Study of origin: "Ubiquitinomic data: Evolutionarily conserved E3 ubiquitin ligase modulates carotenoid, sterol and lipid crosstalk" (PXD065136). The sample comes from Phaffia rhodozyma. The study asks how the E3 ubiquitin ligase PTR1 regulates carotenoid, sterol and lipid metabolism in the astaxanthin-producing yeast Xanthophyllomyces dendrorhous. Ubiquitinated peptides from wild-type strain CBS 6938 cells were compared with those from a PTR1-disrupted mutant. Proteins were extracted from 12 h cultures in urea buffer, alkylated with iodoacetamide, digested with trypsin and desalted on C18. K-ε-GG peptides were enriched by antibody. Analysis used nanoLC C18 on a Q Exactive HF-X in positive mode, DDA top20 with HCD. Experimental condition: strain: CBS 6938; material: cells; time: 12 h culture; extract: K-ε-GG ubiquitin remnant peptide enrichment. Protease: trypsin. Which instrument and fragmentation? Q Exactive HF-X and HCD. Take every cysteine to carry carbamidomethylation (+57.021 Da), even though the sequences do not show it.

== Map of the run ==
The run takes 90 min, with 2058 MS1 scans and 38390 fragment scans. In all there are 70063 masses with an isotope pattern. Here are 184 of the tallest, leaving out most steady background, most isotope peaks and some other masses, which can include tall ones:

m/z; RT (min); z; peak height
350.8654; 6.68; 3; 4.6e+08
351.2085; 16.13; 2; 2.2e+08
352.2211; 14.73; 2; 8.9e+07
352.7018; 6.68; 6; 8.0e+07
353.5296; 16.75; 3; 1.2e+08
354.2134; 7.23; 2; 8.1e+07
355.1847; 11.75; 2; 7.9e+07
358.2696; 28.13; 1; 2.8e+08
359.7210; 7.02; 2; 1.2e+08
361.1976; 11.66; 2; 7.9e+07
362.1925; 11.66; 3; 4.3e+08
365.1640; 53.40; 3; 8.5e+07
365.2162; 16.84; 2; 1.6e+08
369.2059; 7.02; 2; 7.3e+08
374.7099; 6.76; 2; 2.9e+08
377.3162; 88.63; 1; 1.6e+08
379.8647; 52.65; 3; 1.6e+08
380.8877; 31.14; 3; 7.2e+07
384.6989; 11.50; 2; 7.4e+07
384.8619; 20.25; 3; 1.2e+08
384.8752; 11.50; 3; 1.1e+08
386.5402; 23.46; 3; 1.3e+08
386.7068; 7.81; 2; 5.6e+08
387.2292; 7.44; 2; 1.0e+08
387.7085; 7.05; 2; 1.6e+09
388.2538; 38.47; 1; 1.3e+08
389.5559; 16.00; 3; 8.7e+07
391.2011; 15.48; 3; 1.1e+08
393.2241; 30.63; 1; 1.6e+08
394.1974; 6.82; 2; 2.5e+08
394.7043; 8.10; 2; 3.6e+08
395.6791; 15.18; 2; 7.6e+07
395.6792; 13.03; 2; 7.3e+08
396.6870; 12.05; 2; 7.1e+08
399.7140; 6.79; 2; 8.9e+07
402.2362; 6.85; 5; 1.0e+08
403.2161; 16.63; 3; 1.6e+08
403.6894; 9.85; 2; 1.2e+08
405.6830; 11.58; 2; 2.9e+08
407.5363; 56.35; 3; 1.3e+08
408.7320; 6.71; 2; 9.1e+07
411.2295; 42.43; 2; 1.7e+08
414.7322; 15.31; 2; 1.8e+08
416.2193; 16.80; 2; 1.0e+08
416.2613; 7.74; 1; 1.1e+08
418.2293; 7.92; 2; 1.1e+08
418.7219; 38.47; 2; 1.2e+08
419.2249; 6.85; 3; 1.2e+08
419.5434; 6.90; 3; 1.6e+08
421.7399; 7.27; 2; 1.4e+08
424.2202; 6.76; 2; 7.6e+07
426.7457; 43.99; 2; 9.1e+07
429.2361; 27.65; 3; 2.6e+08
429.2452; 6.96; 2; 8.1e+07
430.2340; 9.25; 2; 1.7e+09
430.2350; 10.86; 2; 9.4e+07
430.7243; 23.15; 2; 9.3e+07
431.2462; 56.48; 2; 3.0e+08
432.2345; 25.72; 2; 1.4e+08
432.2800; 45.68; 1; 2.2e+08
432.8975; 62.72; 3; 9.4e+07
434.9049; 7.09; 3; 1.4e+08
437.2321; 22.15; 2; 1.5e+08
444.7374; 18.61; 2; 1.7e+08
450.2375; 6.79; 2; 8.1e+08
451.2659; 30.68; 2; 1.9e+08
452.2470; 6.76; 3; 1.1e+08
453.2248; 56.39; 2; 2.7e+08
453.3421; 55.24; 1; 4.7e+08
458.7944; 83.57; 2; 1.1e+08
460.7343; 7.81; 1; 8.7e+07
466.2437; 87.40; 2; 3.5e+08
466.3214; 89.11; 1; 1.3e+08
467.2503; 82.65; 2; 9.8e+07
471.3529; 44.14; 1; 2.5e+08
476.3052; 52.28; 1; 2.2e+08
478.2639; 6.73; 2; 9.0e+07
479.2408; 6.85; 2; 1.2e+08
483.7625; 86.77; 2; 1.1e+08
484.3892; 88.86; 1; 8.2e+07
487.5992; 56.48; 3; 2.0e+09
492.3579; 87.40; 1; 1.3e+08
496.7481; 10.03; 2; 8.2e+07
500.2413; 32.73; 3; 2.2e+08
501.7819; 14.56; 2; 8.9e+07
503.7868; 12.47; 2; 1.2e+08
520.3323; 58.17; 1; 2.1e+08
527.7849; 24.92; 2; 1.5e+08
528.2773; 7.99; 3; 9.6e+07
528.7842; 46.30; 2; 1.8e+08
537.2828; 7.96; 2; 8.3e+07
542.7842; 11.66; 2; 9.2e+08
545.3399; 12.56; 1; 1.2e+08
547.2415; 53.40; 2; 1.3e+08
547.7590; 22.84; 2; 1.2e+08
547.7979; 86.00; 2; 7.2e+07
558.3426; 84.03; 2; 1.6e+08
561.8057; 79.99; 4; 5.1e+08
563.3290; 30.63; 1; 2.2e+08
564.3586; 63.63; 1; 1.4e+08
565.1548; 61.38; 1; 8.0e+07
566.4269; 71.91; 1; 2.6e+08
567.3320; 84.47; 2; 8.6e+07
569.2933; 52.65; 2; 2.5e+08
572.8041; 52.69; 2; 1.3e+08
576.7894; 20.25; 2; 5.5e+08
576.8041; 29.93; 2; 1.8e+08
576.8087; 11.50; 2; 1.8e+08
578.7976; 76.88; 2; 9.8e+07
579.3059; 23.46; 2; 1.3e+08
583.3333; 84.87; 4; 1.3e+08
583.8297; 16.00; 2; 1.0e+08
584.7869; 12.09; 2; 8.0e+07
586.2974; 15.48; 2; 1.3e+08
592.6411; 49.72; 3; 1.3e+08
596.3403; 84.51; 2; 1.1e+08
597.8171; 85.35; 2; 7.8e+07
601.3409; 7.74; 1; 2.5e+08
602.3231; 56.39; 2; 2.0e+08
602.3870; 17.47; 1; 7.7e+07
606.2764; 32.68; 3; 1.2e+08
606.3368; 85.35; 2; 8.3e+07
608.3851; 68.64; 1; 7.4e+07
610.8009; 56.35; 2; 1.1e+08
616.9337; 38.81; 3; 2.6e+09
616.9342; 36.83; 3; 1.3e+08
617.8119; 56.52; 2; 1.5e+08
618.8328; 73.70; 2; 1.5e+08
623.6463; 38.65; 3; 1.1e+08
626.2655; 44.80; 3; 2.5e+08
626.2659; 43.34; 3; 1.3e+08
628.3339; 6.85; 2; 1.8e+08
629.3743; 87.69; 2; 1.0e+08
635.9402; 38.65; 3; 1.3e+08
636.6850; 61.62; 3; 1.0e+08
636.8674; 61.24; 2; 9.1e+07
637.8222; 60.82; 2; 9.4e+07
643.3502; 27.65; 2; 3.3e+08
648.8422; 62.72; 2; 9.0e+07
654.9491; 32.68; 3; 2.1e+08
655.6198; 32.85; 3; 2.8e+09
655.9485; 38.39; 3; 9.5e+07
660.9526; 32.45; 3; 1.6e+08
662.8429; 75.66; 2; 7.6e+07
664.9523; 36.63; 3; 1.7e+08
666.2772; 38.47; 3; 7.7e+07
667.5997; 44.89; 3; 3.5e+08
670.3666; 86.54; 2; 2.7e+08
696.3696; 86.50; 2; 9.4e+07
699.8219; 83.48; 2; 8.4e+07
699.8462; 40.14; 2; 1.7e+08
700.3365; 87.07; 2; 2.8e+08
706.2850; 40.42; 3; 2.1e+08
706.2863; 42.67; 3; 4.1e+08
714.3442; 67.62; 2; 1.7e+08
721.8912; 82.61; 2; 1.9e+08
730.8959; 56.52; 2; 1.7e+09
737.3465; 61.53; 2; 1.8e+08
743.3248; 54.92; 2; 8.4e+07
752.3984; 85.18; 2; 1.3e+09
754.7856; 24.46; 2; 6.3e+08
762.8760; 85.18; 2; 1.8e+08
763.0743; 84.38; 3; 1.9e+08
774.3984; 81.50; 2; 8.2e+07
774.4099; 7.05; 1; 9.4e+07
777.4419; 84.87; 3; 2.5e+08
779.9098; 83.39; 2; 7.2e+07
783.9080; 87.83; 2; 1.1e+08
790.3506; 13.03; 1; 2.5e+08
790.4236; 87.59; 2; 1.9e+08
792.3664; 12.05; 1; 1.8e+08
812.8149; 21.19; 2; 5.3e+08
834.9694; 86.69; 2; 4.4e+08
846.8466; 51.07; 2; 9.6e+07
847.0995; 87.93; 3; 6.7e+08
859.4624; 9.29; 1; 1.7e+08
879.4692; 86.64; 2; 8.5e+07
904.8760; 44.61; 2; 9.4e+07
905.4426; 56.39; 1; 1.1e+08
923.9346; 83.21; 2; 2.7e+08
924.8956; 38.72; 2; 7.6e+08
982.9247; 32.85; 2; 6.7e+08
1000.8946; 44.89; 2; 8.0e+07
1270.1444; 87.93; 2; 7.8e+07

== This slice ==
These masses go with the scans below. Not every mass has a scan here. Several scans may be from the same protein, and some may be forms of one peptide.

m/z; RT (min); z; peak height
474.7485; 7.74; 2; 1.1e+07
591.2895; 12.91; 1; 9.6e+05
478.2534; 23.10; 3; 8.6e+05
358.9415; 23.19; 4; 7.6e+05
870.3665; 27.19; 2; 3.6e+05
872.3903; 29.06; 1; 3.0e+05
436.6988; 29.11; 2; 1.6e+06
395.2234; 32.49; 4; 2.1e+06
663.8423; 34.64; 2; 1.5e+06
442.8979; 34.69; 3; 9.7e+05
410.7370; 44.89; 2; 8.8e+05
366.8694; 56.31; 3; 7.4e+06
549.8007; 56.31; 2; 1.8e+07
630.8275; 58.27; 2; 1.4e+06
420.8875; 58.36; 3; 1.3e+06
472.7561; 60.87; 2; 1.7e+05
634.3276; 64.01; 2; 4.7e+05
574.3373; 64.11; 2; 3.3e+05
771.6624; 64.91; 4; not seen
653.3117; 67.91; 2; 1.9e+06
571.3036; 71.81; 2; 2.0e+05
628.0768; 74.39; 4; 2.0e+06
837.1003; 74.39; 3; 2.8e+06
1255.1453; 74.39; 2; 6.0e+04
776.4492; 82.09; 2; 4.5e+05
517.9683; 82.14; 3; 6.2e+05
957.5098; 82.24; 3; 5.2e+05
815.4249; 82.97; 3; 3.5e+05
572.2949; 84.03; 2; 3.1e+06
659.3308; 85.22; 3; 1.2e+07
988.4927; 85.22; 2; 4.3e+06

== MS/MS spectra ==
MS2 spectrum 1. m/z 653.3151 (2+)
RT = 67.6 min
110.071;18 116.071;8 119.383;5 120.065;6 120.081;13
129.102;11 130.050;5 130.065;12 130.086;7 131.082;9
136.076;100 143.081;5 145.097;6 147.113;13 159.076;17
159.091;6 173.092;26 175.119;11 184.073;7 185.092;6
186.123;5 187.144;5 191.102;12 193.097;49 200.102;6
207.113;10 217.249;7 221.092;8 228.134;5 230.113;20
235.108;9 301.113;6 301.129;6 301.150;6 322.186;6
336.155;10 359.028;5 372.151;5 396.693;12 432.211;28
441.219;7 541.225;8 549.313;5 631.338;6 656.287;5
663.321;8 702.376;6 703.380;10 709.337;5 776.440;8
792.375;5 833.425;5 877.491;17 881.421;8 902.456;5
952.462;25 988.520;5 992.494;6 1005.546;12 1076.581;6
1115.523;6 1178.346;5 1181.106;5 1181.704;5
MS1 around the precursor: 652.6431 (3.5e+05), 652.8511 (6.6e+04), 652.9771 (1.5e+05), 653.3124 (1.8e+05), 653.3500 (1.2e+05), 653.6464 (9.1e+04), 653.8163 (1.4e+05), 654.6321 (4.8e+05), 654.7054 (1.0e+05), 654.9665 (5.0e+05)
Candidate: HGLTNWTAAYAT
Probability correct: 75%
Protein: 60s ribosomal protein l5 (A0A0F7SHW7, Phaffia rhodozyma), if the peptide is right
Labelled peaks: y1 (120.065), y2 (191.102), b6 (709.337), b8 (881.421), b8^2 (441.219), b9 (952.462), b10 (1115.523), y2-H2O (173.092), y3-H2O (336.155), b7-H2O (792.375), b7-H2O^2 (396.693), b8-H2O^2 (432.211), imm. H (110.071), imm. Y (136.076), imm. W (159.091)

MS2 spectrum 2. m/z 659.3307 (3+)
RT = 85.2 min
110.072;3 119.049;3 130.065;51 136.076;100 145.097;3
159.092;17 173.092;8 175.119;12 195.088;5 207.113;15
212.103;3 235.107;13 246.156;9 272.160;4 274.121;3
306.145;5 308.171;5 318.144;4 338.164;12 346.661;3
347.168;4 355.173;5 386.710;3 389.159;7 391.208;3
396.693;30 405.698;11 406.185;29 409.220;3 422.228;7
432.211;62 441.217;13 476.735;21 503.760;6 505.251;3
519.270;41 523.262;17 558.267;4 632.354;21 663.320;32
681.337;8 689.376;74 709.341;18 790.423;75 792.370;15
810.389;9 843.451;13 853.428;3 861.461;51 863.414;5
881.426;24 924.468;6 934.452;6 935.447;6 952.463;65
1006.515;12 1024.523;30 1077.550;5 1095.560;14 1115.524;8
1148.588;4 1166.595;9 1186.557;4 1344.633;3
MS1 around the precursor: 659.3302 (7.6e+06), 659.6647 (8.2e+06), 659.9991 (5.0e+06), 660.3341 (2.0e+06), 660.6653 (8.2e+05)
Candidate: HGLTNWTAAYATGLLCAR
Probability correct: 99%
Protein: 60s ribosomal protein l5 (A0A0F7SHW7, Phaffia rhodozyma)
Labelled peaks: y1 (175.119), y2 (246.156), y3 (406.185), y4 (519.270), y5 (632.354), y6 (689.376), y7 (790.423), y8 (861.461), y9 (1024.523), y10 (1095.560), y11 (1166.595), b2 (195.088), b3 (308.171), b4 (409.220), b5 (523.262), b6 (709.341), b6^2 (355.173), b7 (810.389), b7^2 (405.698), b8 (881.426), b8^2 (441.217), b9 (952.463), b9^2 (476.735), b10 (1115.524), b10^2 (558.267), b11 (1186.557), b13 (1344.633), y3-NH3 (389.159), y7-H2O^2 (386.710), y8-H2O (843.451), y8-H2O^2 (422.228), y9-H2O (1006.515), y9-H2O^2 (503.760), y10-H2O (1077.550), y11-H2O (1148.588), b4-H2O (391.208), b5-H2O (505.251), b6-NH3^2 (346.661), b7-H2O^2 (396.693), b8-H2O (863.414), b8-H2O^2 (432.211), b9-H2O (934.452), a8 (853.428), a9 (924.468), internal-TA-CO (145.097), internal-TA (173.092), internal-AY-CO (207.113), internal-AY (235.107), internal-GLT (272.160), internal-LC (274.121), internal-AAY (306.145), imm. H (110.072), imm. Y (136.076), imm. W (159.092), b9-H2O iso1 (935.447)

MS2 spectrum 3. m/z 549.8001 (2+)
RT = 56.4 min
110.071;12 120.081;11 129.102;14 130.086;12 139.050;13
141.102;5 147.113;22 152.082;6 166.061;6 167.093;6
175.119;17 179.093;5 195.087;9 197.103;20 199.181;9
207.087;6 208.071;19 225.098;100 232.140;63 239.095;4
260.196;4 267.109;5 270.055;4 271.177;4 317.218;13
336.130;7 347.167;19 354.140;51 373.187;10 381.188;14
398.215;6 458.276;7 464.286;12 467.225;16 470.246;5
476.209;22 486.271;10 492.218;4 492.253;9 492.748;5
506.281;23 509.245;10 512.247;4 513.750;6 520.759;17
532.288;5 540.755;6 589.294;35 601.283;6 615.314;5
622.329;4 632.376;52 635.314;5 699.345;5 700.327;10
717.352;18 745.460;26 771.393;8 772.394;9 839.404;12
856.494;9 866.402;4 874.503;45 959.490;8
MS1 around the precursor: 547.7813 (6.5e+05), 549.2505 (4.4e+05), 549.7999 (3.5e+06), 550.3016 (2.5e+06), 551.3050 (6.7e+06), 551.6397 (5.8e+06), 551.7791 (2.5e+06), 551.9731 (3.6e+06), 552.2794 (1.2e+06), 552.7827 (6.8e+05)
Candidate: SHELPAFGIK
Probability correct: 99%
Protein: 60s ribosomal protein l5 (A0A0F7SHW7, Phaffia rhodozyma)
Labelled peaks: y1 (147.113), y2 (260.196), y3 (317.218), y4 (464.286), y6 (632.376), y7 (745.460), y8 (874.503), y9^2 (506.281), b2 (225.098), b3 (354.140), b4 (467.225), b6 (635.314), b8 (839.404), y1-H2O (129.102), y1-NH3 (130.086), y8-H2O (856.494), b2-H2O (207.087), b3-H2O (336.130), a2 (197.103), internal-HE (267.109), internal-PAFG (373.187), internal-PAFGI (486.271), imm. H (110.071), imm. F (120.081)

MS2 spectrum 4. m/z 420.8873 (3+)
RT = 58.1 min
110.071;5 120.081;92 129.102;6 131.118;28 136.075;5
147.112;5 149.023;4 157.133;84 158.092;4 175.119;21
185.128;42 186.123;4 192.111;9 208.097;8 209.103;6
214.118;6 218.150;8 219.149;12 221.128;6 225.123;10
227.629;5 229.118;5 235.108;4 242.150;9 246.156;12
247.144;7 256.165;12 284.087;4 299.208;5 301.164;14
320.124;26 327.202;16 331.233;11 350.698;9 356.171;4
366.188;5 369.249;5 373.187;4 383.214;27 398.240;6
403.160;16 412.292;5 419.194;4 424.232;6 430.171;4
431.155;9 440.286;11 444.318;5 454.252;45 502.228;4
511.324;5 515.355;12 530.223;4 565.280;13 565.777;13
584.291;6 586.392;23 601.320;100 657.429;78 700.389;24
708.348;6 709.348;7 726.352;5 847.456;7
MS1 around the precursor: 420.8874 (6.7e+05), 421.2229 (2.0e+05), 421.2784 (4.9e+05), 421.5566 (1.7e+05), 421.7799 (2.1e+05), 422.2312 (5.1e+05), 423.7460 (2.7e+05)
Candidate: LQGDFVFAHAR
Probability correct: 99%
Protein: 60s ribosomal protein l5 (A0A0F7SHW7, Phaffia rhodozyma)
Labelled peaks: y1 (175.119), y2 (246.156), y3 (383.214), y3^2 (192.111), y4 (454.252), y4^2 (227.629), y5 (601.320), y5^2 (301.164), y6 (700.389), y6^2 (350.698), y7 (847.456), y7^2 (424.232), b2 (242.150), y1-NH3 (158.092), y3-NH3 (366.188), y5-NH3 (584.291), y10-H2O^2 (565.280), y10-NH3^2 (565.777), b2-NH3 (225.123), internal-AH (209.103), internal-FV-CO (219.149), internal-FV (247.144), internal-GDF (320.124), internal-FAH (356.171), internal-GDFV (419.194), imm. H (110.071), imm. F (120.081)
Probably mixed in: ALAAALLAK, 2+, precursor 421.28. Ions: y1 (147.112), b2 (185.128), y2 (218.150), b3 (256.165), b4 (327.202), y3 (331.233), b5 (398.240), y4 (444.318), b6 (511.324), y5 (515.355), y6 (586.392), y7 (657.429)

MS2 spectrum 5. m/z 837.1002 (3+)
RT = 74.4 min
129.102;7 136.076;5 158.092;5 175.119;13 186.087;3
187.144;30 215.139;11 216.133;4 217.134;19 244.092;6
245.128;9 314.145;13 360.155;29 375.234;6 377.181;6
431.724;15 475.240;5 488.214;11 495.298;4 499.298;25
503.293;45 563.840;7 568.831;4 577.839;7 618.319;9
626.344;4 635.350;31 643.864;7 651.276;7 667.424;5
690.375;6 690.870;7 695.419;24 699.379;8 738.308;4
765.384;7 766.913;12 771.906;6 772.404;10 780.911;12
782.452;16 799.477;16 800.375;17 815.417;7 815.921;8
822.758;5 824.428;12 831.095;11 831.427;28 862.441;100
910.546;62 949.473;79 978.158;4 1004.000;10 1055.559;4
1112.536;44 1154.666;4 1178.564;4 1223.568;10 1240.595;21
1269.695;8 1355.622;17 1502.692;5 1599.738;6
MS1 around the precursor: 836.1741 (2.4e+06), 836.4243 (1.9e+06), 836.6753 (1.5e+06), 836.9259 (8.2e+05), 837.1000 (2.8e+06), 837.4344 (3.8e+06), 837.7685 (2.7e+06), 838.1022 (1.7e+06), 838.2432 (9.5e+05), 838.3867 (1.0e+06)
Candidate: TLQRPVSKPFDQYSPFDQSIR
Probability correct: 99%
Protein: Large ribosomal subunit protein bL21m (A0A0F7SWE5, Phaffia rhodozyma)
Labelled peaks: y1 (175.119), y3 (375.234), y4 (503.293), y5 (618.319), y6 (765.384), y7 (862.441), y7^2 (431.724), y8 (949.473), y8^2 (475.240), y9 (1112.536), y10 (1240.595), y11 (1355.622), y12 (1502.692), y13 (1599.738), y13^2 (800.375), b2 (215.139), b4 (499.298), b6 (695.419), b7 (782.452), b8 (910.546), b10 (1154.666), b10^2 (577.839), b11 (1269.695), b11^2 (635.350), b12^2 (699.379), b13^2 (780.911), b14^2 (824.428), b17^2 (1004.000), y1-NH3 (158.092), y10-NH3 (1223.568), b9-H2O^2 (495.298), b10-H2O^2 (568.831), b11-H2O^2 (626.344), b12-H2O^2 (690.375), b12-NH3^2 (690.870), b13-H2O^2 (771.906), b13-NH3^2 (772.404), b14-H2O^2 (815.417), b14-NH3^2 (815.921), a2 (187.144), a6 (667.424), p-H2O^3 (831.095), p-NH3^3 (831.427), internal-SK (216.133), internal-PF-CO (217.134), internal-DQ (244.092), internal-PF (245.128), internal-PFD (360.155), internal-PFDQ (488.214), internal-PFDQY (651.276), internal-PFDQYS (738.308), imm. Y (136.076)

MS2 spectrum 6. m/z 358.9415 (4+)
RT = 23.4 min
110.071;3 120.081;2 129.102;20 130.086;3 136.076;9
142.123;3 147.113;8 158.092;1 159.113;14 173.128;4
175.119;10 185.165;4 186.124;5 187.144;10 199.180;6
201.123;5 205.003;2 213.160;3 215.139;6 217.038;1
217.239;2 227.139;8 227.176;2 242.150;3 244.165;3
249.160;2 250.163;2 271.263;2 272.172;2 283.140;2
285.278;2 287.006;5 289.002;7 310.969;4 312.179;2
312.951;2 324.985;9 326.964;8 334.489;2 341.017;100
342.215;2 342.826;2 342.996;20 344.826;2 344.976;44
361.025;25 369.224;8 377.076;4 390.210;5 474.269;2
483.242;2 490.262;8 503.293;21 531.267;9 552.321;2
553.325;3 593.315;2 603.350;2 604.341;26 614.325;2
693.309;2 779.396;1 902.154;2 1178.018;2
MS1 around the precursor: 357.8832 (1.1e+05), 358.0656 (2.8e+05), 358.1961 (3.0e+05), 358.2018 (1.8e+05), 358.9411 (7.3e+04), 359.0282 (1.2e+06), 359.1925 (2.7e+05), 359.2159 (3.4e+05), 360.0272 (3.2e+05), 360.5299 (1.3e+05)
Candidate: SVGKPGQWSHPPR
Probability correct: 90%
Protein: Cytochrome oxidase assembly protein 1 (A0A0F7SQP2, Phaffia rhodozyma)
Labelled peaks: y1 (175.119), y2 (272.172), y3 (369.224), y5 (593.315), y6 (779.396), y9^2 (531.267), y1-NH3 (158.092), a2 (159.113), imm. H (110.071)

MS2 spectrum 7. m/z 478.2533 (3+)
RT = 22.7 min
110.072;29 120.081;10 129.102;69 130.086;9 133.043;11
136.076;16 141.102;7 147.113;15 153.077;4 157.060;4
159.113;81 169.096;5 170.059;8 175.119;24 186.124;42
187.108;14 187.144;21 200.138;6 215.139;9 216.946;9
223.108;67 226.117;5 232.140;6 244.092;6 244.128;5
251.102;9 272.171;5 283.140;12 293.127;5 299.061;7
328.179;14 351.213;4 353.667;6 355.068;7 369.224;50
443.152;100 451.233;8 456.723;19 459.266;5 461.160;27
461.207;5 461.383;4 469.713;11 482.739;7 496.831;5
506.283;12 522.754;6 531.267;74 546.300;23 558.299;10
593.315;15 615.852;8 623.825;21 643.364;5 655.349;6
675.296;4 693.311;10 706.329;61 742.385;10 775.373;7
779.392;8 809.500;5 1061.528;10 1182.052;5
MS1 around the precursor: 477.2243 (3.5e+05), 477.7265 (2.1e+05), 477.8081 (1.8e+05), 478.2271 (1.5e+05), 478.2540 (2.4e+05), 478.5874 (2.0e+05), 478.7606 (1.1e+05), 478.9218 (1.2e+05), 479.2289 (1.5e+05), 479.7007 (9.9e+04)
Same neutral mass as scan 6, at another charge. Shared peaks include that scan's y1, y2, y3, y5, y6 and y9^2.
Candidate: SVGKPGQWSHPPR
Probability correct: 99%
Protein: Cytochrome oxidase assembly protein 1 (A0A0F7SQP2, Phaffia rhodozyma)
Labelled peaks: y1 (175.119), y2 (272.171), y3 (369.224), y4 (506.283), y5 (593.315), y6 (779.392), y8^2 (482.739), y9 (1061.528), y9^2 (531.267), y11^2 (623.825), b2 (187.108), b3 (244.128), y3-H2O (351.213), y9-NH3^2 (522.754), b2-H2O (169.096), b3-H2O (226.117), a2 (159.113), internal-PGQ (283.140), internal-PGQWSH (693.311), imm. H (110.072)

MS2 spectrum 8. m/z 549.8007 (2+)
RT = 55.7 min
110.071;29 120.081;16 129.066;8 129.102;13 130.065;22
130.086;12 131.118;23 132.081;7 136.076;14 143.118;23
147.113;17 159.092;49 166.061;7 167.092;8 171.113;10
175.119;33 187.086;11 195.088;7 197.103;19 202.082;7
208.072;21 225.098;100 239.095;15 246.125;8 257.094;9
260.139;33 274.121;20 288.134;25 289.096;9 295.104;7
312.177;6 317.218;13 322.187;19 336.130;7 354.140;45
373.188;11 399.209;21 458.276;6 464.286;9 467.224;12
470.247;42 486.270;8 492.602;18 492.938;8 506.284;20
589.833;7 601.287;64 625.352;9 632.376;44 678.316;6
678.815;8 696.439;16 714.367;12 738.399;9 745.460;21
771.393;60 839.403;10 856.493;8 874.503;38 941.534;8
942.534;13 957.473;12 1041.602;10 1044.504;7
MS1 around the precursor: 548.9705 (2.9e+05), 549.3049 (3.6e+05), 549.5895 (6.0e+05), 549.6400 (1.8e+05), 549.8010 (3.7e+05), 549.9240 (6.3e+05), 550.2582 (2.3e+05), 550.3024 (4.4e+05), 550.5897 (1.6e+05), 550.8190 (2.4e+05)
Same precursor as scan 3. The peaks in common include that scan's b8, y1, y3, y4, y6, y7, y8 and y9^2.
Candidate: SHELPAFGIK
Probability correct: 99%
Protein: 60s ribosomal protein l5 (A0A0F7SHW7, Phaffia rhodozyma)
Labelled peaks: y1 (147.113), y3 (317.218), y4 (464.286), y6 (632.376), y7 (745.460), y8 (874.503), y9^2 (506.284), b2 (225.098), b3 (354.140), b4 (467.224), b8 (839.403), y1-H2O (129.102), y1-NH3 (130.086), y8-H2O (856.493), b3-H2O (336.130), a2 (197.103), internal-PAFG (373.188), internal-PAFGI (486.270), imm. H (110.071), imm. F (120.081)

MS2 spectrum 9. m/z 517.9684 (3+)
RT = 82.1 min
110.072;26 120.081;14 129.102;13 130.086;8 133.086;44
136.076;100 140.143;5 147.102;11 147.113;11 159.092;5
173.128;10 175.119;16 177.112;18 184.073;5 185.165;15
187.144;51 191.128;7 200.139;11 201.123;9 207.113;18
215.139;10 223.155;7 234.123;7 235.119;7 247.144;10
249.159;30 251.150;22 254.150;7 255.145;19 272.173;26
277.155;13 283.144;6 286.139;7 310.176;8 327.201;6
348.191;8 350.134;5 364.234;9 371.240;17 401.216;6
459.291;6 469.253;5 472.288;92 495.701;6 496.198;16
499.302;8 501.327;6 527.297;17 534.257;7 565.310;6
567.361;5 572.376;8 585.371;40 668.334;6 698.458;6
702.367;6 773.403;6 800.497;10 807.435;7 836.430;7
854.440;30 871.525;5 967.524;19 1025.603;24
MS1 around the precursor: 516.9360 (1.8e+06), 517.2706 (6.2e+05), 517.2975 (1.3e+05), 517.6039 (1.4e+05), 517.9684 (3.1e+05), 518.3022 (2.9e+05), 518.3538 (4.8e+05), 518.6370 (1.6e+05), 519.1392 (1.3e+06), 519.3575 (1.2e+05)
Candidate: YLLHPTEILTVPR
Probability correct: 99%
Protein: Large ribosomal subunit protein bL21m (A0A0F7SWE5, Phaffia rhodozyma)
Labelled peaks: y1 (175.119), y2 (272.173), y3 (371.240), y4 (472.288), y5 (585.371), y6 (698.458), y9 (1025.603), b2 (277.155), b4 (527.297), b7 (854.440), b8 (967.524), y2-NH3 (255.145), y5-H2O (567.361), b7-H2O (836.430), a2 (249.159), a4 (499.302), internal-TV-CO (173.128), internal-LT-CO (187.144), internal-TV (201.123), internal-LT (215.139), internal-LH-CO (223.155), internal-HP (235.119), internal-LH (251.150), internal-LLH (364.234), imm. H (110.072), imm. Y (136.076)

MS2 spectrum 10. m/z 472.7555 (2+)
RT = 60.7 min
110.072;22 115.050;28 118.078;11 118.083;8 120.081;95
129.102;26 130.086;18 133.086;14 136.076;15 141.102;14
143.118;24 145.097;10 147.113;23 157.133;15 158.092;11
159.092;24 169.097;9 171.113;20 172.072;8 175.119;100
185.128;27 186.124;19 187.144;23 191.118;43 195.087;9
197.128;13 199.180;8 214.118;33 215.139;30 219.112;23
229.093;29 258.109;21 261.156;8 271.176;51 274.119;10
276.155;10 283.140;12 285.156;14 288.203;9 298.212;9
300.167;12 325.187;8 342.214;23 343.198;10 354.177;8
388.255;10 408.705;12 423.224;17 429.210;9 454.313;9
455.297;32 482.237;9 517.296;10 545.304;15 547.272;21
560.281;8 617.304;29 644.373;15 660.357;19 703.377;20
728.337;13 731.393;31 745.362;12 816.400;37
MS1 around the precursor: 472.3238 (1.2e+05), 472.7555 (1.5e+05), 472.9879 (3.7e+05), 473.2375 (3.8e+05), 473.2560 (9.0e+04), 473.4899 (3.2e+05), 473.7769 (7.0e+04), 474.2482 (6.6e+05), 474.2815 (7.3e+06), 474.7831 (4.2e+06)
Candidate: no confident match

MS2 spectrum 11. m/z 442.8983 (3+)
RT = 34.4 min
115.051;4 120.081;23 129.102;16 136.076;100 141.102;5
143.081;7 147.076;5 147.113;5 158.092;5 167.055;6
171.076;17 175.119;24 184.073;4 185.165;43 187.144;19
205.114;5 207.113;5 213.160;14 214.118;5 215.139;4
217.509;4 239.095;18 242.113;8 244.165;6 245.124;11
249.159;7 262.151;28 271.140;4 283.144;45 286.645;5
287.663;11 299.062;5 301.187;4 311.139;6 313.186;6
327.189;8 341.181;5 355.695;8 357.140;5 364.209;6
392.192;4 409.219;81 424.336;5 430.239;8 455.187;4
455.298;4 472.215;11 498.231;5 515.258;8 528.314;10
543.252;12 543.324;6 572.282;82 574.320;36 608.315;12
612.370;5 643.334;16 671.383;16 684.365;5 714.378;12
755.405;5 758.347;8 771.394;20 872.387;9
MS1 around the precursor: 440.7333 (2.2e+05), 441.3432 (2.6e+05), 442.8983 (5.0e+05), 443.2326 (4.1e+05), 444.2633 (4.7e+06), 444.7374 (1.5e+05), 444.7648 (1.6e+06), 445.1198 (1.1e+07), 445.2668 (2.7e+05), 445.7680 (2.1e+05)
Candidate: LVK(gg)NDAYFSR
Probability correct: 99%
Protein: 60s ribosomal protein l5 (A0A0F7SHW7, Phaffia rhodozyma)
Labelled peaks: y1 (175.119), y2 (262.151), y3 (409.219), y3^2 (205.114), y4 (572.282), y4^2 (286.645), y6 (758.347), y7 (872.387), b2 (213.160), b3 (455.298), b5 (684.365), b6 (755.405), y1-NH3 (158.092), y2-NH3 (245.124), y3-NH3 (392.192), a2 (185.165), internal-YF-CO (283.144), internal-YF (311.139), internal-K(gg)ND (472.215), internal-K(gg)NDA (543.252), imm. F (120.081), imm. Y (136.076)

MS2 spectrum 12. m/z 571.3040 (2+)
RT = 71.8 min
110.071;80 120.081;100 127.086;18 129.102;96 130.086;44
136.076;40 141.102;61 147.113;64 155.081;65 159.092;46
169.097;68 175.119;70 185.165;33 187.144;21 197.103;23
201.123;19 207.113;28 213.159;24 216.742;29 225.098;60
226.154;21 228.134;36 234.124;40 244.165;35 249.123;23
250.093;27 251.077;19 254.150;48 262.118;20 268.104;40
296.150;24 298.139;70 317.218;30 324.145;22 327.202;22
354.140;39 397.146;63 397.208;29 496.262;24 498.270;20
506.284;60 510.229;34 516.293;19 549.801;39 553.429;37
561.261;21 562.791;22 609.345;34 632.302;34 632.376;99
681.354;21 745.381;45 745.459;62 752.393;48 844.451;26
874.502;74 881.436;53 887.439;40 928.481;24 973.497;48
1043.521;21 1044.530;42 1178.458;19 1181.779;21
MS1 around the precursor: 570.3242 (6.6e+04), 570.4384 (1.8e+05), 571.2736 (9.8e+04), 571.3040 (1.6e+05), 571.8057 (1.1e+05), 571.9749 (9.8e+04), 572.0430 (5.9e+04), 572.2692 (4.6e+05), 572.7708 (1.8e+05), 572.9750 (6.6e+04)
Against scan 8, this peptide measures about 43.01 Da heavier. Recurring here: that scan's y1, y3, y6, y7, y8 and y9^2. Moved by the same mass: that scan's b2 to 268.104, b3 to 397.146, b4 to 510.229.
Candidate: (carb)-SHELPAFGIK
Probability correct: 90%
Protein: 60s ribosomal protein l5 (A0A0F7SHW7, Phaffia rhodozyma)
Labelled peaks: y1 (147.113), y3 (317.218), y6 (632.376), y7 (745.459), y8 (874.502), y9^2 (506.284), b2 (268.104), b3 (397.146), b4 (510.229), y1-H2O (129.102), y1-NH3 (130.086), b2-H2O (250.093), p-NH3^2 (562.791), imm. H (110.071), imm. F (120.081)

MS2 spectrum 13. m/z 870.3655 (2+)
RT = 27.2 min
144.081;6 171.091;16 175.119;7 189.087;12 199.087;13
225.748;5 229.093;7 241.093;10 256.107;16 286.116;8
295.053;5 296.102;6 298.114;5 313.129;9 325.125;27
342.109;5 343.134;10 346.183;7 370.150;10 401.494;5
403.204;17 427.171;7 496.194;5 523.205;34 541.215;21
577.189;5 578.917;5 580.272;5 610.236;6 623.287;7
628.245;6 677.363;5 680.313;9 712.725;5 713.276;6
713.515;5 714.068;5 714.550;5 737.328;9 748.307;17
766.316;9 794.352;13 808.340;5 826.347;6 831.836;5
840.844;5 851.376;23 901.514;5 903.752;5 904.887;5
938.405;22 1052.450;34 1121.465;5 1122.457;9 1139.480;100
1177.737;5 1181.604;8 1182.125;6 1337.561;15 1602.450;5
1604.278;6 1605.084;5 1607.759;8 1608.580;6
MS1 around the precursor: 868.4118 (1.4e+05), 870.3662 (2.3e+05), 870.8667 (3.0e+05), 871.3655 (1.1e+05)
Candidate: no confident match

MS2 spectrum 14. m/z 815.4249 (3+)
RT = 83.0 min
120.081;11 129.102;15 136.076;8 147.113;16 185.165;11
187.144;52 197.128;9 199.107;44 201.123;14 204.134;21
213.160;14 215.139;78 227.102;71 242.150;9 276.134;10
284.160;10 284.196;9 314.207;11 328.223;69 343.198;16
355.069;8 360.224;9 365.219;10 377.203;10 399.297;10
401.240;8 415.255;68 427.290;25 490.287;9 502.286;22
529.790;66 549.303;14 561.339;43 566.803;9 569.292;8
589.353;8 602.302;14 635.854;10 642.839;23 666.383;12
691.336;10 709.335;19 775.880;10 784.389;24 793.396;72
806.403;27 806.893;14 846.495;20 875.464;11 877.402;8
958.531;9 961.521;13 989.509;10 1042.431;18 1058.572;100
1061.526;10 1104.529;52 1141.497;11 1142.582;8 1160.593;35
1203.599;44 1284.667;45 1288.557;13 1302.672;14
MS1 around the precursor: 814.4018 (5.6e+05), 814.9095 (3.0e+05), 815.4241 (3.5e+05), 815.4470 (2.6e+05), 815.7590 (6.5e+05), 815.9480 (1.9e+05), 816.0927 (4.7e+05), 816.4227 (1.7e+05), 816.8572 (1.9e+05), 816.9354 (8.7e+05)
Candidate: LGLADK(gg)YEGVPEPDGSLVLTEK
Probability correct: 99%
Protein: 60s ribosomal protein l5 (A0A0F7SHW7, Phaffia rhodozyma)
Labelled peaks: y1 (147.113), y3 (377.203), y4 (490.287), y5 (589.353), y8 (846.495), y9 (961.521), y10 (1058.572), y10^2 (529.790), y12 (1284.667), y12^2 (642.839), b3 (284.196), b7 (875.464), b9 (1061.526), b10 (1160.593), y1-H2O (129.102), b10-H2O (1142.582), internal-GLA (242.150), internal-VLT (314.207), internal-LVLT (427.290), internal-PDGSLV (569.292), imm. Y (136.076)

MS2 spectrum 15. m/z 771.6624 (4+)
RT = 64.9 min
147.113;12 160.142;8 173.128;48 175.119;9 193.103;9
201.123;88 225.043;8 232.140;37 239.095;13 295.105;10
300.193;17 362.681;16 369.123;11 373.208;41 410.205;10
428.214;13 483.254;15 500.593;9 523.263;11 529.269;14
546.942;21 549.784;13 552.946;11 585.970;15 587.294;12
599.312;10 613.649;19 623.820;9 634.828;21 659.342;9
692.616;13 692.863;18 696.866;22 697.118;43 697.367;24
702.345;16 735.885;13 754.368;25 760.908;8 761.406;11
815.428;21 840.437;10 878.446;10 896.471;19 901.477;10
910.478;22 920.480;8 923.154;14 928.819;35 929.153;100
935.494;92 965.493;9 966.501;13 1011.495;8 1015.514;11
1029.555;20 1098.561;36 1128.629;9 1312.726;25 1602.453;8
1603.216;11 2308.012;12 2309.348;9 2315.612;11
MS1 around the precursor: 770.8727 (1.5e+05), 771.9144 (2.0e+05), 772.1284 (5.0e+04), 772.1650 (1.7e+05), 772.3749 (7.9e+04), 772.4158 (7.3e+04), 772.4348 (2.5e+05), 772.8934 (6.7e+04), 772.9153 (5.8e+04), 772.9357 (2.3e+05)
Candidate: SLVPPAPSHHIQPTTPHSAVTLLNSQPEK
Probability correct: 90%
Protein: Large ribosomal subunit protein bL21m (A0A0F7SWE5, Phaffia rhodozyma)
Labelled peaks: y1 (147.113), y3 (373.208), y6 (702.345), y7 (815.428), y9 (1029.555), y10 (1128.629), y14^2 (760.908), y17^2 (910.478), y23^3 (840.437), y25^3 (896.471), y26^3 (928.819), y26^4 (696.866), b2 (201.123), b3 (300.193), y4-H2O (483.254), y17-H2O^2 (901.477), a2 (173.128), internal-QPTT (428.214), internal-PPAPSH (587.294), y26^4 iso1 (697.118), y26^4 iso2 (697.367), y14^2 iso1 (761.406), y26^3 iso1 (929.153)

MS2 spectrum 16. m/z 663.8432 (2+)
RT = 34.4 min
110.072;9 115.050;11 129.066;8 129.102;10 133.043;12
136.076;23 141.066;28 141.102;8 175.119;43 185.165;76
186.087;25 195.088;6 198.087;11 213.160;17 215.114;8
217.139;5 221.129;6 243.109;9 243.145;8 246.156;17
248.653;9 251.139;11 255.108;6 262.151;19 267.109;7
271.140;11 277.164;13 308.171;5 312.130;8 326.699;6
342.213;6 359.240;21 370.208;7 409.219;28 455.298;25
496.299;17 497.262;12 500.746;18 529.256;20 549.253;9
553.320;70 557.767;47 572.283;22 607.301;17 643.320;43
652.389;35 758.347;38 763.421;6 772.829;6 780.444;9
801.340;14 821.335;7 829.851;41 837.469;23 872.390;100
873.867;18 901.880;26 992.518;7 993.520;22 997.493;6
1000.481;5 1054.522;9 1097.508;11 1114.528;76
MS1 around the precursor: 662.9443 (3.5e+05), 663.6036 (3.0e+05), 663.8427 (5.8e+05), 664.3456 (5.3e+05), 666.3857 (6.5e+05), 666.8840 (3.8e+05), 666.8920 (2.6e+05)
The same neutral mass as scan 11, at another charge and at about the same time. Shared peaks include scan 11's b2, b3, y1, y2, y3, y4, y6 and y7.
Candidate: LVK(gg)NDAYFSR
Probability correct: 99%
Protein: 60s ribosomal protein l5 (A0A0F7SHW7, Phaffia rhodozyma)
Labelled peaks: y1 (175.119), y2 (262.151), y3 (409.219), y4 (572.283), y5 (643.320), y6 (758.347), y7 (872.390), y8 (1114.528), y8^2 (557.767), y9^2 (607.301), b2 (213.160), b3 (455.298), y8-NH3 (1097.508), y8-NH3^2 (549.253), a2 (185.165), internal-VK(gg) (342.213), imm. Y (136.076)

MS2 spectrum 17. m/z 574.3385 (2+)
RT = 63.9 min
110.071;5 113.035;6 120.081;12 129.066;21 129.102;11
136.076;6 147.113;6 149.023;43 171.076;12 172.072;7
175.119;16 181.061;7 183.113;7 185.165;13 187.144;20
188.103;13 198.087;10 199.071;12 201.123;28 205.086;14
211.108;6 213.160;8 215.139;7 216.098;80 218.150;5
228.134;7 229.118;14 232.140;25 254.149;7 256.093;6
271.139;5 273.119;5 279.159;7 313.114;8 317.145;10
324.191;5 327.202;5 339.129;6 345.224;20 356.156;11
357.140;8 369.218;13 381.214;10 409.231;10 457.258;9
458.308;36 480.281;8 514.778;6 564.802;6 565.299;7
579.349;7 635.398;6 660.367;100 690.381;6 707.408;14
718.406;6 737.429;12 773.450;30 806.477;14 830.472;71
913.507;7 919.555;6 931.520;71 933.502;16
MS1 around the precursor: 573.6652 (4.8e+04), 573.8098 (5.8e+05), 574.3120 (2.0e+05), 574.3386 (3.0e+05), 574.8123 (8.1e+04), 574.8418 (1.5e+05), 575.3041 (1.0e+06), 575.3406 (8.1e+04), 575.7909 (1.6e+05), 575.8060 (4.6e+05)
Candidate: EVIVQVVYAK
Probability correct: 90%
Protein: 60s ribosomal protein l5 (A0A0F7SHW7, Phaffia rhodozyma)
Labelled peaks: y1 (147.113), y2 (218.150), y3 (381.214), y4 (480.281), y5 (579.349), y6 (707.408), y7 (806.477), y8 (919.555), b2 (229.118), y1-H2O (129.102), y6-NH3 (690.381), b2-H2O (211.108), b3-H2O (324.191), b8-NH3 (913.507), a2 (201.123), imm. Y (136.076)
Probably mixed in: TNTGLSDIIGR, 2+, precursor 573.81. Ions: y1 (175.119), b2 (216.098), y2 (232.140), b3 (317.145), y3 (345.224), y4 (458.308), y6 (660.367), y7 (773.450), y8 (830.472), y9 (931.520)

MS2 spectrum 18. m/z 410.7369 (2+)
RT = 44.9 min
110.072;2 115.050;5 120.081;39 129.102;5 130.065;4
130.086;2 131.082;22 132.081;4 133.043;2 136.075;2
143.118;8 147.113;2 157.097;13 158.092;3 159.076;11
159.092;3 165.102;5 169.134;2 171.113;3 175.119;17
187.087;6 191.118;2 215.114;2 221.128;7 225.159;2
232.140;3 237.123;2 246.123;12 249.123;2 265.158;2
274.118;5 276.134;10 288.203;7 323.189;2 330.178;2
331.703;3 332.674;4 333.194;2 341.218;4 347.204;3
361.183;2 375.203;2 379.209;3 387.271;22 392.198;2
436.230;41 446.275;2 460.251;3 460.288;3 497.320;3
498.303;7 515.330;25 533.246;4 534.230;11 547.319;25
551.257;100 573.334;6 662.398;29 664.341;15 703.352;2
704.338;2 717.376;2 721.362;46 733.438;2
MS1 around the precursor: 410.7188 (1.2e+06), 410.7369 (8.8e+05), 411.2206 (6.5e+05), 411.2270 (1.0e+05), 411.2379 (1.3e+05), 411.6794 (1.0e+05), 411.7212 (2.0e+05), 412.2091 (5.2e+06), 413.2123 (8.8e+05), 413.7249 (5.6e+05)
Candidate: SAFQVIR
Probability correct: 99%
Protein: Cytochrome oxidase assembly protein 1 (A0A0F7SQP2, Phaffia rhodozyma)
Labelled peaks: y1 (175.119), y2 (288.203), y3 (387.271), y4 (515.330), y5 (662.398), y5^2 (331.703), y6 (733.438), b2 (159.076), y1-NH3 (158.092), y4-H2O (497.320), y4-NH3 (498.303), y5-NH3^2 (323.189), a2 (131.082), internal-QVI (341.218), internal-FQV (375.203), imm. F (120.081)

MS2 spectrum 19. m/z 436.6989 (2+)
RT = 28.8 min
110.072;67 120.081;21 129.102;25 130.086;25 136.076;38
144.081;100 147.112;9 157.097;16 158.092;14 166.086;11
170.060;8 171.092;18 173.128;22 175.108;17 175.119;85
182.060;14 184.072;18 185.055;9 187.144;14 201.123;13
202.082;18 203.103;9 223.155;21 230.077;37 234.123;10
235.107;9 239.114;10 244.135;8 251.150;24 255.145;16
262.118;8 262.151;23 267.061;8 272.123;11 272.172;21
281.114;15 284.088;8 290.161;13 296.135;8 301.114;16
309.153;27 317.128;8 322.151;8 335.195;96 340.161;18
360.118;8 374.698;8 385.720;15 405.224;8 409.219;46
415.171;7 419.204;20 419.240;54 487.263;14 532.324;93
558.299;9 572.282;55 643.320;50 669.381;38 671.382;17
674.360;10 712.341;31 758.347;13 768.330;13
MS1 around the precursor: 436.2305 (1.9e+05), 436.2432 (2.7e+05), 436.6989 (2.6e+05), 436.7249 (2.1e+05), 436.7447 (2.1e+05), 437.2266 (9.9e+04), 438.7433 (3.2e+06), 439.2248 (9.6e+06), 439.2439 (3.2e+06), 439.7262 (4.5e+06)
Against scan 16, the neutral mass is about 454.29 Da lighter. Recurring here: that scan's y1, y2, y3, y4, y5 and y6.
Candidate: NDAYFSR
Probability correct: 99%
Protein: 60s ribosomal protein l5 (A0A0F7SHW7, Phaffia rhodozyma)
Labelled peaks: y1 (175.119), y2 (262.151), y3 (409.219), y4 (572.282), y5 (643.320), y6 (758.347), b2 (230.077), b3 (301.114), y1-NH3 (158.092), b3-NH3 (284.088), a2 (202.082), imm. F (120.081), imm. Y (136.076)

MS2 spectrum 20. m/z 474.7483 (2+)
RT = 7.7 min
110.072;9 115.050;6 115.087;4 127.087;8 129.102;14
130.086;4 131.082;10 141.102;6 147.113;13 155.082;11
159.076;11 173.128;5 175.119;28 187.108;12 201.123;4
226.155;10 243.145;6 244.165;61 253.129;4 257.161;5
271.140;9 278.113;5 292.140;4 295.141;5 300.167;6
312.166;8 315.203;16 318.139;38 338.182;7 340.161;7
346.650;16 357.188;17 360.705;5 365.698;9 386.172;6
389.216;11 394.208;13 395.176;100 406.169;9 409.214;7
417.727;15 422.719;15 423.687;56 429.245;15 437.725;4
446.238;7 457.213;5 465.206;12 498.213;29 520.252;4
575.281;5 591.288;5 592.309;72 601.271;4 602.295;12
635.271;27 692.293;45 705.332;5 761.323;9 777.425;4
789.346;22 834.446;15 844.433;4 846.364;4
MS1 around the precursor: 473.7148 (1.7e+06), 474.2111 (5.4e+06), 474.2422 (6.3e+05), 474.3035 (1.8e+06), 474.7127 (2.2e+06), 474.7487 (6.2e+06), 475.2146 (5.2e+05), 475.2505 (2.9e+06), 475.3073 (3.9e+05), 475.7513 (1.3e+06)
Candidate: NK(gg)YNAPK
Probability correct: 99%
Protein: 60s ribosomal protein l5 (A0A0F7SHW7, Phaffia rhodozyma)
Labelled peaks: y1 (147.113), y2 (244.165), y3 (315.203), y4 (429.245), y5 (592.309), y6 (834.446), y6^2 (417.727), b2 (357.188), b3 (520.252), b5 (705.332), y1-H2O (129.102), y1-NH3 (130.086), y2-H2O (226.155), y5-NH3 (575.281), y6-NH3^2 (409.214), b2-NH3 (340.161), internal-K(gg)YNA (591.288)
Probably mixed in: TGPGHCYR, 2+, precursor 474.21. Ions: b2 (159.076), y1 (175.119), y2 (338.182), y3 (498.213), y4 (635.271), y5 (692.293), y6 (789.346), y7 (846.364)

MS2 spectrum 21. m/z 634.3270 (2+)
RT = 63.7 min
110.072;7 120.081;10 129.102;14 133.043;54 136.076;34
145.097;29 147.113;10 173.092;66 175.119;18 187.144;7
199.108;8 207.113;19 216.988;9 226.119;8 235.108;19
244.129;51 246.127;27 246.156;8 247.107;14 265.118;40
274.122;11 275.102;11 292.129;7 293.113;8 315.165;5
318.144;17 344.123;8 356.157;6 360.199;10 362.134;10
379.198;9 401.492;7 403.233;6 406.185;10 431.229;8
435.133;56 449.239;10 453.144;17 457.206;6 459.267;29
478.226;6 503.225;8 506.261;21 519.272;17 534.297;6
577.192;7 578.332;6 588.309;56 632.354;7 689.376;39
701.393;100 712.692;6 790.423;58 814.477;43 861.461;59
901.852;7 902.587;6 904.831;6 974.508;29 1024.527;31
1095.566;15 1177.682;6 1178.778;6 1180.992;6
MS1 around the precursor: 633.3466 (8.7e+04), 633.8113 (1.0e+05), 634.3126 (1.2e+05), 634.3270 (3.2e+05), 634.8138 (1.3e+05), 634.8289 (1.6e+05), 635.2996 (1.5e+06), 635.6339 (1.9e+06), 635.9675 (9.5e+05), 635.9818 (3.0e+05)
Compared with scan 2, this peptide measures about 708.33 Da lighter. The peaks in common include that scan's y3, y4, y5, y6, y7, y8, y9 and y10. Moved by the same mass: scan 2's b8 to 173.092 (b2 here), b9 to 244.129 (b3 here), b11 to 478.226 (b5 here).
Candidate: TAAYATGLLCAR
Probability correct: 99%
Protein: 60s ribosomal protein l5 (A0A0F7SHW7, Phaffia rhodozyma)
Labelled peaks: y1 (175.119), y2 (246.156), y3 (406.185), y4 (519.272), y5 (632.354), y6 (689.376), y7 (790.423), y8 (861.461), y9 (1024.527), y10 (1095.566), b2 (173.092), b3 (244.129), b5 (478.226), b3-H2O (226.119), a2 (145.097), imm. C(cam) (133.043), imm. Y (136.076)

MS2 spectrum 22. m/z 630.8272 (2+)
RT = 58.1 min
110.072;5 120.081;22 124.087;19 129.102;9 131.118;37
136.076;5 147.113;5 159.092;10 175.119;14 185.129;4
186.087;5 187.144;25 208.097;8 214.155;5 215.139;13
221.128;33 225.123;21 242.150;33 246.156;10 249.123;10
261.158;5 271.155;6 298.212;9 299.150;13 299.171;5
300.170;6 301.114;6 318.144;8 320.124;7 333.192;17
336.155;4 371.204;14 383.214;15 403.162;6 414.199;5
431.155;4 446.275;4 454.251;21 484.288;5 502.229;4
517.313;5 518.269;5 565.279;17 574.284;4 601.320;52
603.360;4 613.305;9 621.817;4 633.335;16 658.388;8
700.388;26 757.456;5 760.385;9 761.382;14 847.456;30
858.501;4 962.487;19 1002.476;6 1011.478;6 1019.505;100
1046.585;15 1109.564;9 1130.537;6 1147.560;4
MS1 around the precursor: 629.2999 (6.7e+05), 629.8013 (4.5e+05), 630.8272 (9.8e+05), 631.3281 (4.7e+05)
Same neutral mass as scan 4, in a different charge state and at about the same time. Shared peaks include scan 4's b2, y1, y2, y3, y4, y5, y6 and y7.
Candidate: LQGDFVFAHAR
Probability correct: 99%
Protein: 60s ribosomal protein l5 (A0A0F7SHW7, Phaffia rhodozyma)
Labelled peaks: y1 (175.119), y2 (246.156), y3 (383.214), y4 (454.251), y5 (601.320), y6 (700.388), y7 (847.456), y8 (962.487), y9 (1019.505), y10 (1147.560), y10^2 (574.284), b2 (242.150), b3 (299.171), b4 (414.199), y9-NH3 (1002.476), y10-NH3 (1130.537), y10-H2O^2 (565.279), b2-NH3 (225.123), a2 (214.155), p-H2O^2 (621.817), internal-QG (186.087), internal-QGD (301.114), internal-GDF (320.124), imm. H (110.072), imm. F (120.081)

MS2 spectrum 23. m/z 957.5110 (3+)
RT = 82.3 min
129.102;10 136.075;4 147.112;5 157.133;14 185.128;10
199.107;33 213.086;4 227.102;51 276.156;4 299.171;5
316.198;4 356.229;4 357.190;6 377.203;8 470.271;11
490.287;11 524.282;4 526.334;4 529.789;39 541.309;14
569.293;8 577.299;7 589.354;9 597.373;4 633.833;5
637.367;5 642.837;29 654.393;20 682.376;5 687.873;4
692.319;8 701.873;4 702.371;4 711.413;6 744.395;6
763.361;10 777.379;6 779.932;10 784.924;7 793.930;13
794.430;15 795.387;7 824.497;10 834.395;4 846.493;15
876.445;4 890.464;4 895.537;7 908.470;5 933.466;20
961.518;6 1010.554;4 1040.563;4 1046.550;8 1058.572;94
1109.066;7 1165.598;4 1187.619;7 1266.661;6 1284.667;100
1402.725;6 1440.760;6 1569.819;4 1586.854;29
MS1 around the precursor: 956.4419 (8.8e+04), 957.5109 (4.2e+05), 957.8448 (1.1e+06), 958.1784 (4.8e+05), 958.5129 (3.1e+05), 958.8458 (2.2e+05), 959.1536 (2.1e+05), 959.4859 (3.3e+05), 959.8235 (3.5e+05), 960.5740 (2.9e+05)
Relative to scan 14, this peptide measures about 426.26 Da heavier. The peaks in common include that scan's y4, y5, y8, y9, y10, y10^2, y12 and y12^2. Shifted by that mass: that scan's b10 to 1586.854 (b14 here).
Candidate: ALNK(gg)LGLADKYEGVPEPDGSLVLTEK
Probability correct: 99%
Protein: 60s ribosomal protein l5 (A0A0F7SHW7, Phaffia rhodozyma)
Labelled peaks: y1 (147.112), y2 (276.156), y3 (377.203), y4 (490.287), y5 (589.354), y8 (846.493), y9 (961.518), y10 (1058.572), y10^2 (529.789), y11 (1187.619), y12 (1284.667), y12^2 (642.837), y14 (1440.760), y21^2 (1109.066), y22^2 (1165.598), b2 (185.128), b3 (299.171), b4 (541.309), b5 (654.393), b6 (711.413), b7 (824.497), b8 (895.537), b9 (1010.554), b13^2 (744.395), b14 (1586.854), b14^2 (793.930), y1-H2O (129.102), y10-H2O (1040.563), y12-H2O (1266.661), y12-H2O^2 (633.833), b4-NH3 (524.282), b5-NH3 (637.367), b14-H2O^2 (784.924), a2 (157.133), internal-PE-CO (199.107), internal-PD (213.086), internal-PE (227.102), internal-K(gg)L (356.229), internal-NK(gg) (357.190), internal-LNK(gg) (470.271), internal-K(gg)LGL (526.334), internal-PDGSLV (569.293), imm. Y (136.075), b14^2 iso1 (794.430)

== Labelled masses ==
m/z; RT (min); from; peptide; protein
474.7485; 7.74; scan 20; NK(gg)YNAPK; 60s ribosomal protein l5 (A0A0F7SHW7)
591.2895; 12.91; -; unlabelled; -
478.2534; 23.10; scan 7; SVGKPGQWSHPPR; Cytochrome oxidase assembly protein 1 (A0A0F7SQP2)
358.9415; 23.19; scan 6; SVGKPGQWSHPPR; Cytochrome oxidase assembly protein 1 (A0A0F7SQP2)
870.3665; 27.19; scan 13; unlabelled; -
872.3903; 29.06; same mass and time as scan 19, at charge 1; NDAYFSR; 60s ribosomal protein l5 (A0A0F7SHW7)
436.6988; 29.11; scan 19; NDAYFSR; 60s ribosomal protein l5 (A0A0F7SHW7)
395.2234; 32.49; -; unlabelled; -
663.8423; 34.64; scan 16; LVK(gg)NDAYFSR; 60s ribosomal protein l5 (A0A0F7SHW7)
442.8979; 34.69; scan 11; LVK(gg)NDAYFSR; 60s ribosomal protein l5 (A0A0F7SHW7)
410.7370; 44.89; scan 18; SAFQVIR; Cytochrome oxidase assembly protein 1 (A0A0F7SQP2)
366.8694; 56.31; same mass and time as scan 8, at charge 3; SHELPAFGIK; 60s ribosomal protein l5 (A0A0F7SHW7)
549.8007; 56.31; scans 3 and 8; SHELPAFGIK; 60s ribosomal protein l5 (A0A0F7SHW7)
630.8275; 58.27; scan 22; LQGDFVFAHAR; 60s ribosomal protein l5 (A0A0F7SHW7)
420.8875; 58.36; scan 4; LQGDFVFAHAR; 60s ribosomal protein l5 (A0A0F7SHW7)
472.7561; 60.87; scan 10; unlabelled; -
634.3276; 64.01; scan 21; TAAYATGLLCAR; 60s ribosomal protein l5 (A0A0F7SHW7)
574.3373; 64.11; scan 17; EVIVQVVYAK; 60s ribosomal protein l5 (A0A0F7SHW7)
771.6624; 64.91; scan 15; SLVPPAPSHHIQPTTPHSAVTLLNSQPEK; Large ribosomal subunit protein bL21m (A0A0F7SWE5)
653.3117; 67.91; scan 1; HGLTNWTAAYAT (uncertain); 60s ribosomal protein l5 (A0A0F7SHW7), if the peptide is right
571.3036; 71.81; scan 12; (carb)-SHELPAFGIK; 60s ribosomal protein l5 (A0A0F7SHW7)
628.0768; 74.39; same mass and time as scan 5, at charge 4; TLQRPVSKPFDQYSPFDQSIR; Large ribosomal subunit protein bL21m (A0A0F7SWE5)
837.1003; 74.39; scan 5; TLQRPVSKPFDQYSPFDQSIR; Large ribosomal subunit protein bL21m (A0A0F7SWE5)
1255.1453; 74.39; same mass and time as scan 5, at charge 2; TLQRPVSKPFDQYSPFDQSIR; Large ribosomal subunit protein bL21m (A0A0F7SWE5)
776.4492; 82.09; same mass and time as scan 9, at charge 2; YLLHPTEILTVPR; Large ribosomal subunit protein bL21m (A0A0F7SWE5)
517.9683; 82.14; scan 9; YLLHPTEILTVPR; Large ribosomal subunit protein bL21m (A0A0F7SWE5)
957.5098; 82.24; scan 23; ALNK(gg)LGLADKYEGVPEPDGSLVLTEK; 60s ribosomal protein l5 (A0A0F7SHW7)
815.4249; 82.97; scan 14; LGLADK(gg)YEGVPEPDGSLVLTEK; 60s ribosomal protein l5 (A0A0F7SHW7)
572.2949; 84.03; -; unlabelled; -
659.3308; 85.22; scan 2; HGLTNWTAAYATGLLCAR; 60s ribosomal protein l5 (A0A0F7SHW7)
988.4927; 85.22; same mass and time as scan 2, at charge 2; HGLTNWTAAYATGLLCAR; 60s ribosomal protein l5 (A0A0F7SHW7)

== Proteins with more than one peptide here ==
- Scans 2, 3, 4, 8, 11, 12, 14, 16, 17, 19, 20, 21, 22 and 23: 10 peptides of 60s ribosomal protein l5 (A0A0F7SHW7, Phaffia rhodozyma). These scans cover residues 6-15, 42-48, 59-107 and 109-134 of its 312 residues. Scan 1 may belong here too.
- Scans 5, 9 and 15: 3 peptides of Large ribosomal subunit protein bL21m (A0A0F7SWE5, Phaffia rhodozyma). These scans cover residues 45-73, 84-96 and 194-214 of its 226 residues.
- Scans 6, 7 and 18: 2 peptides of Cytochrome oxidase assembly protein 1 (A0A0F7SQP2, Phaffia rhodozyma). These scans cover residues 62-74 and 195-201 of its 230 residues.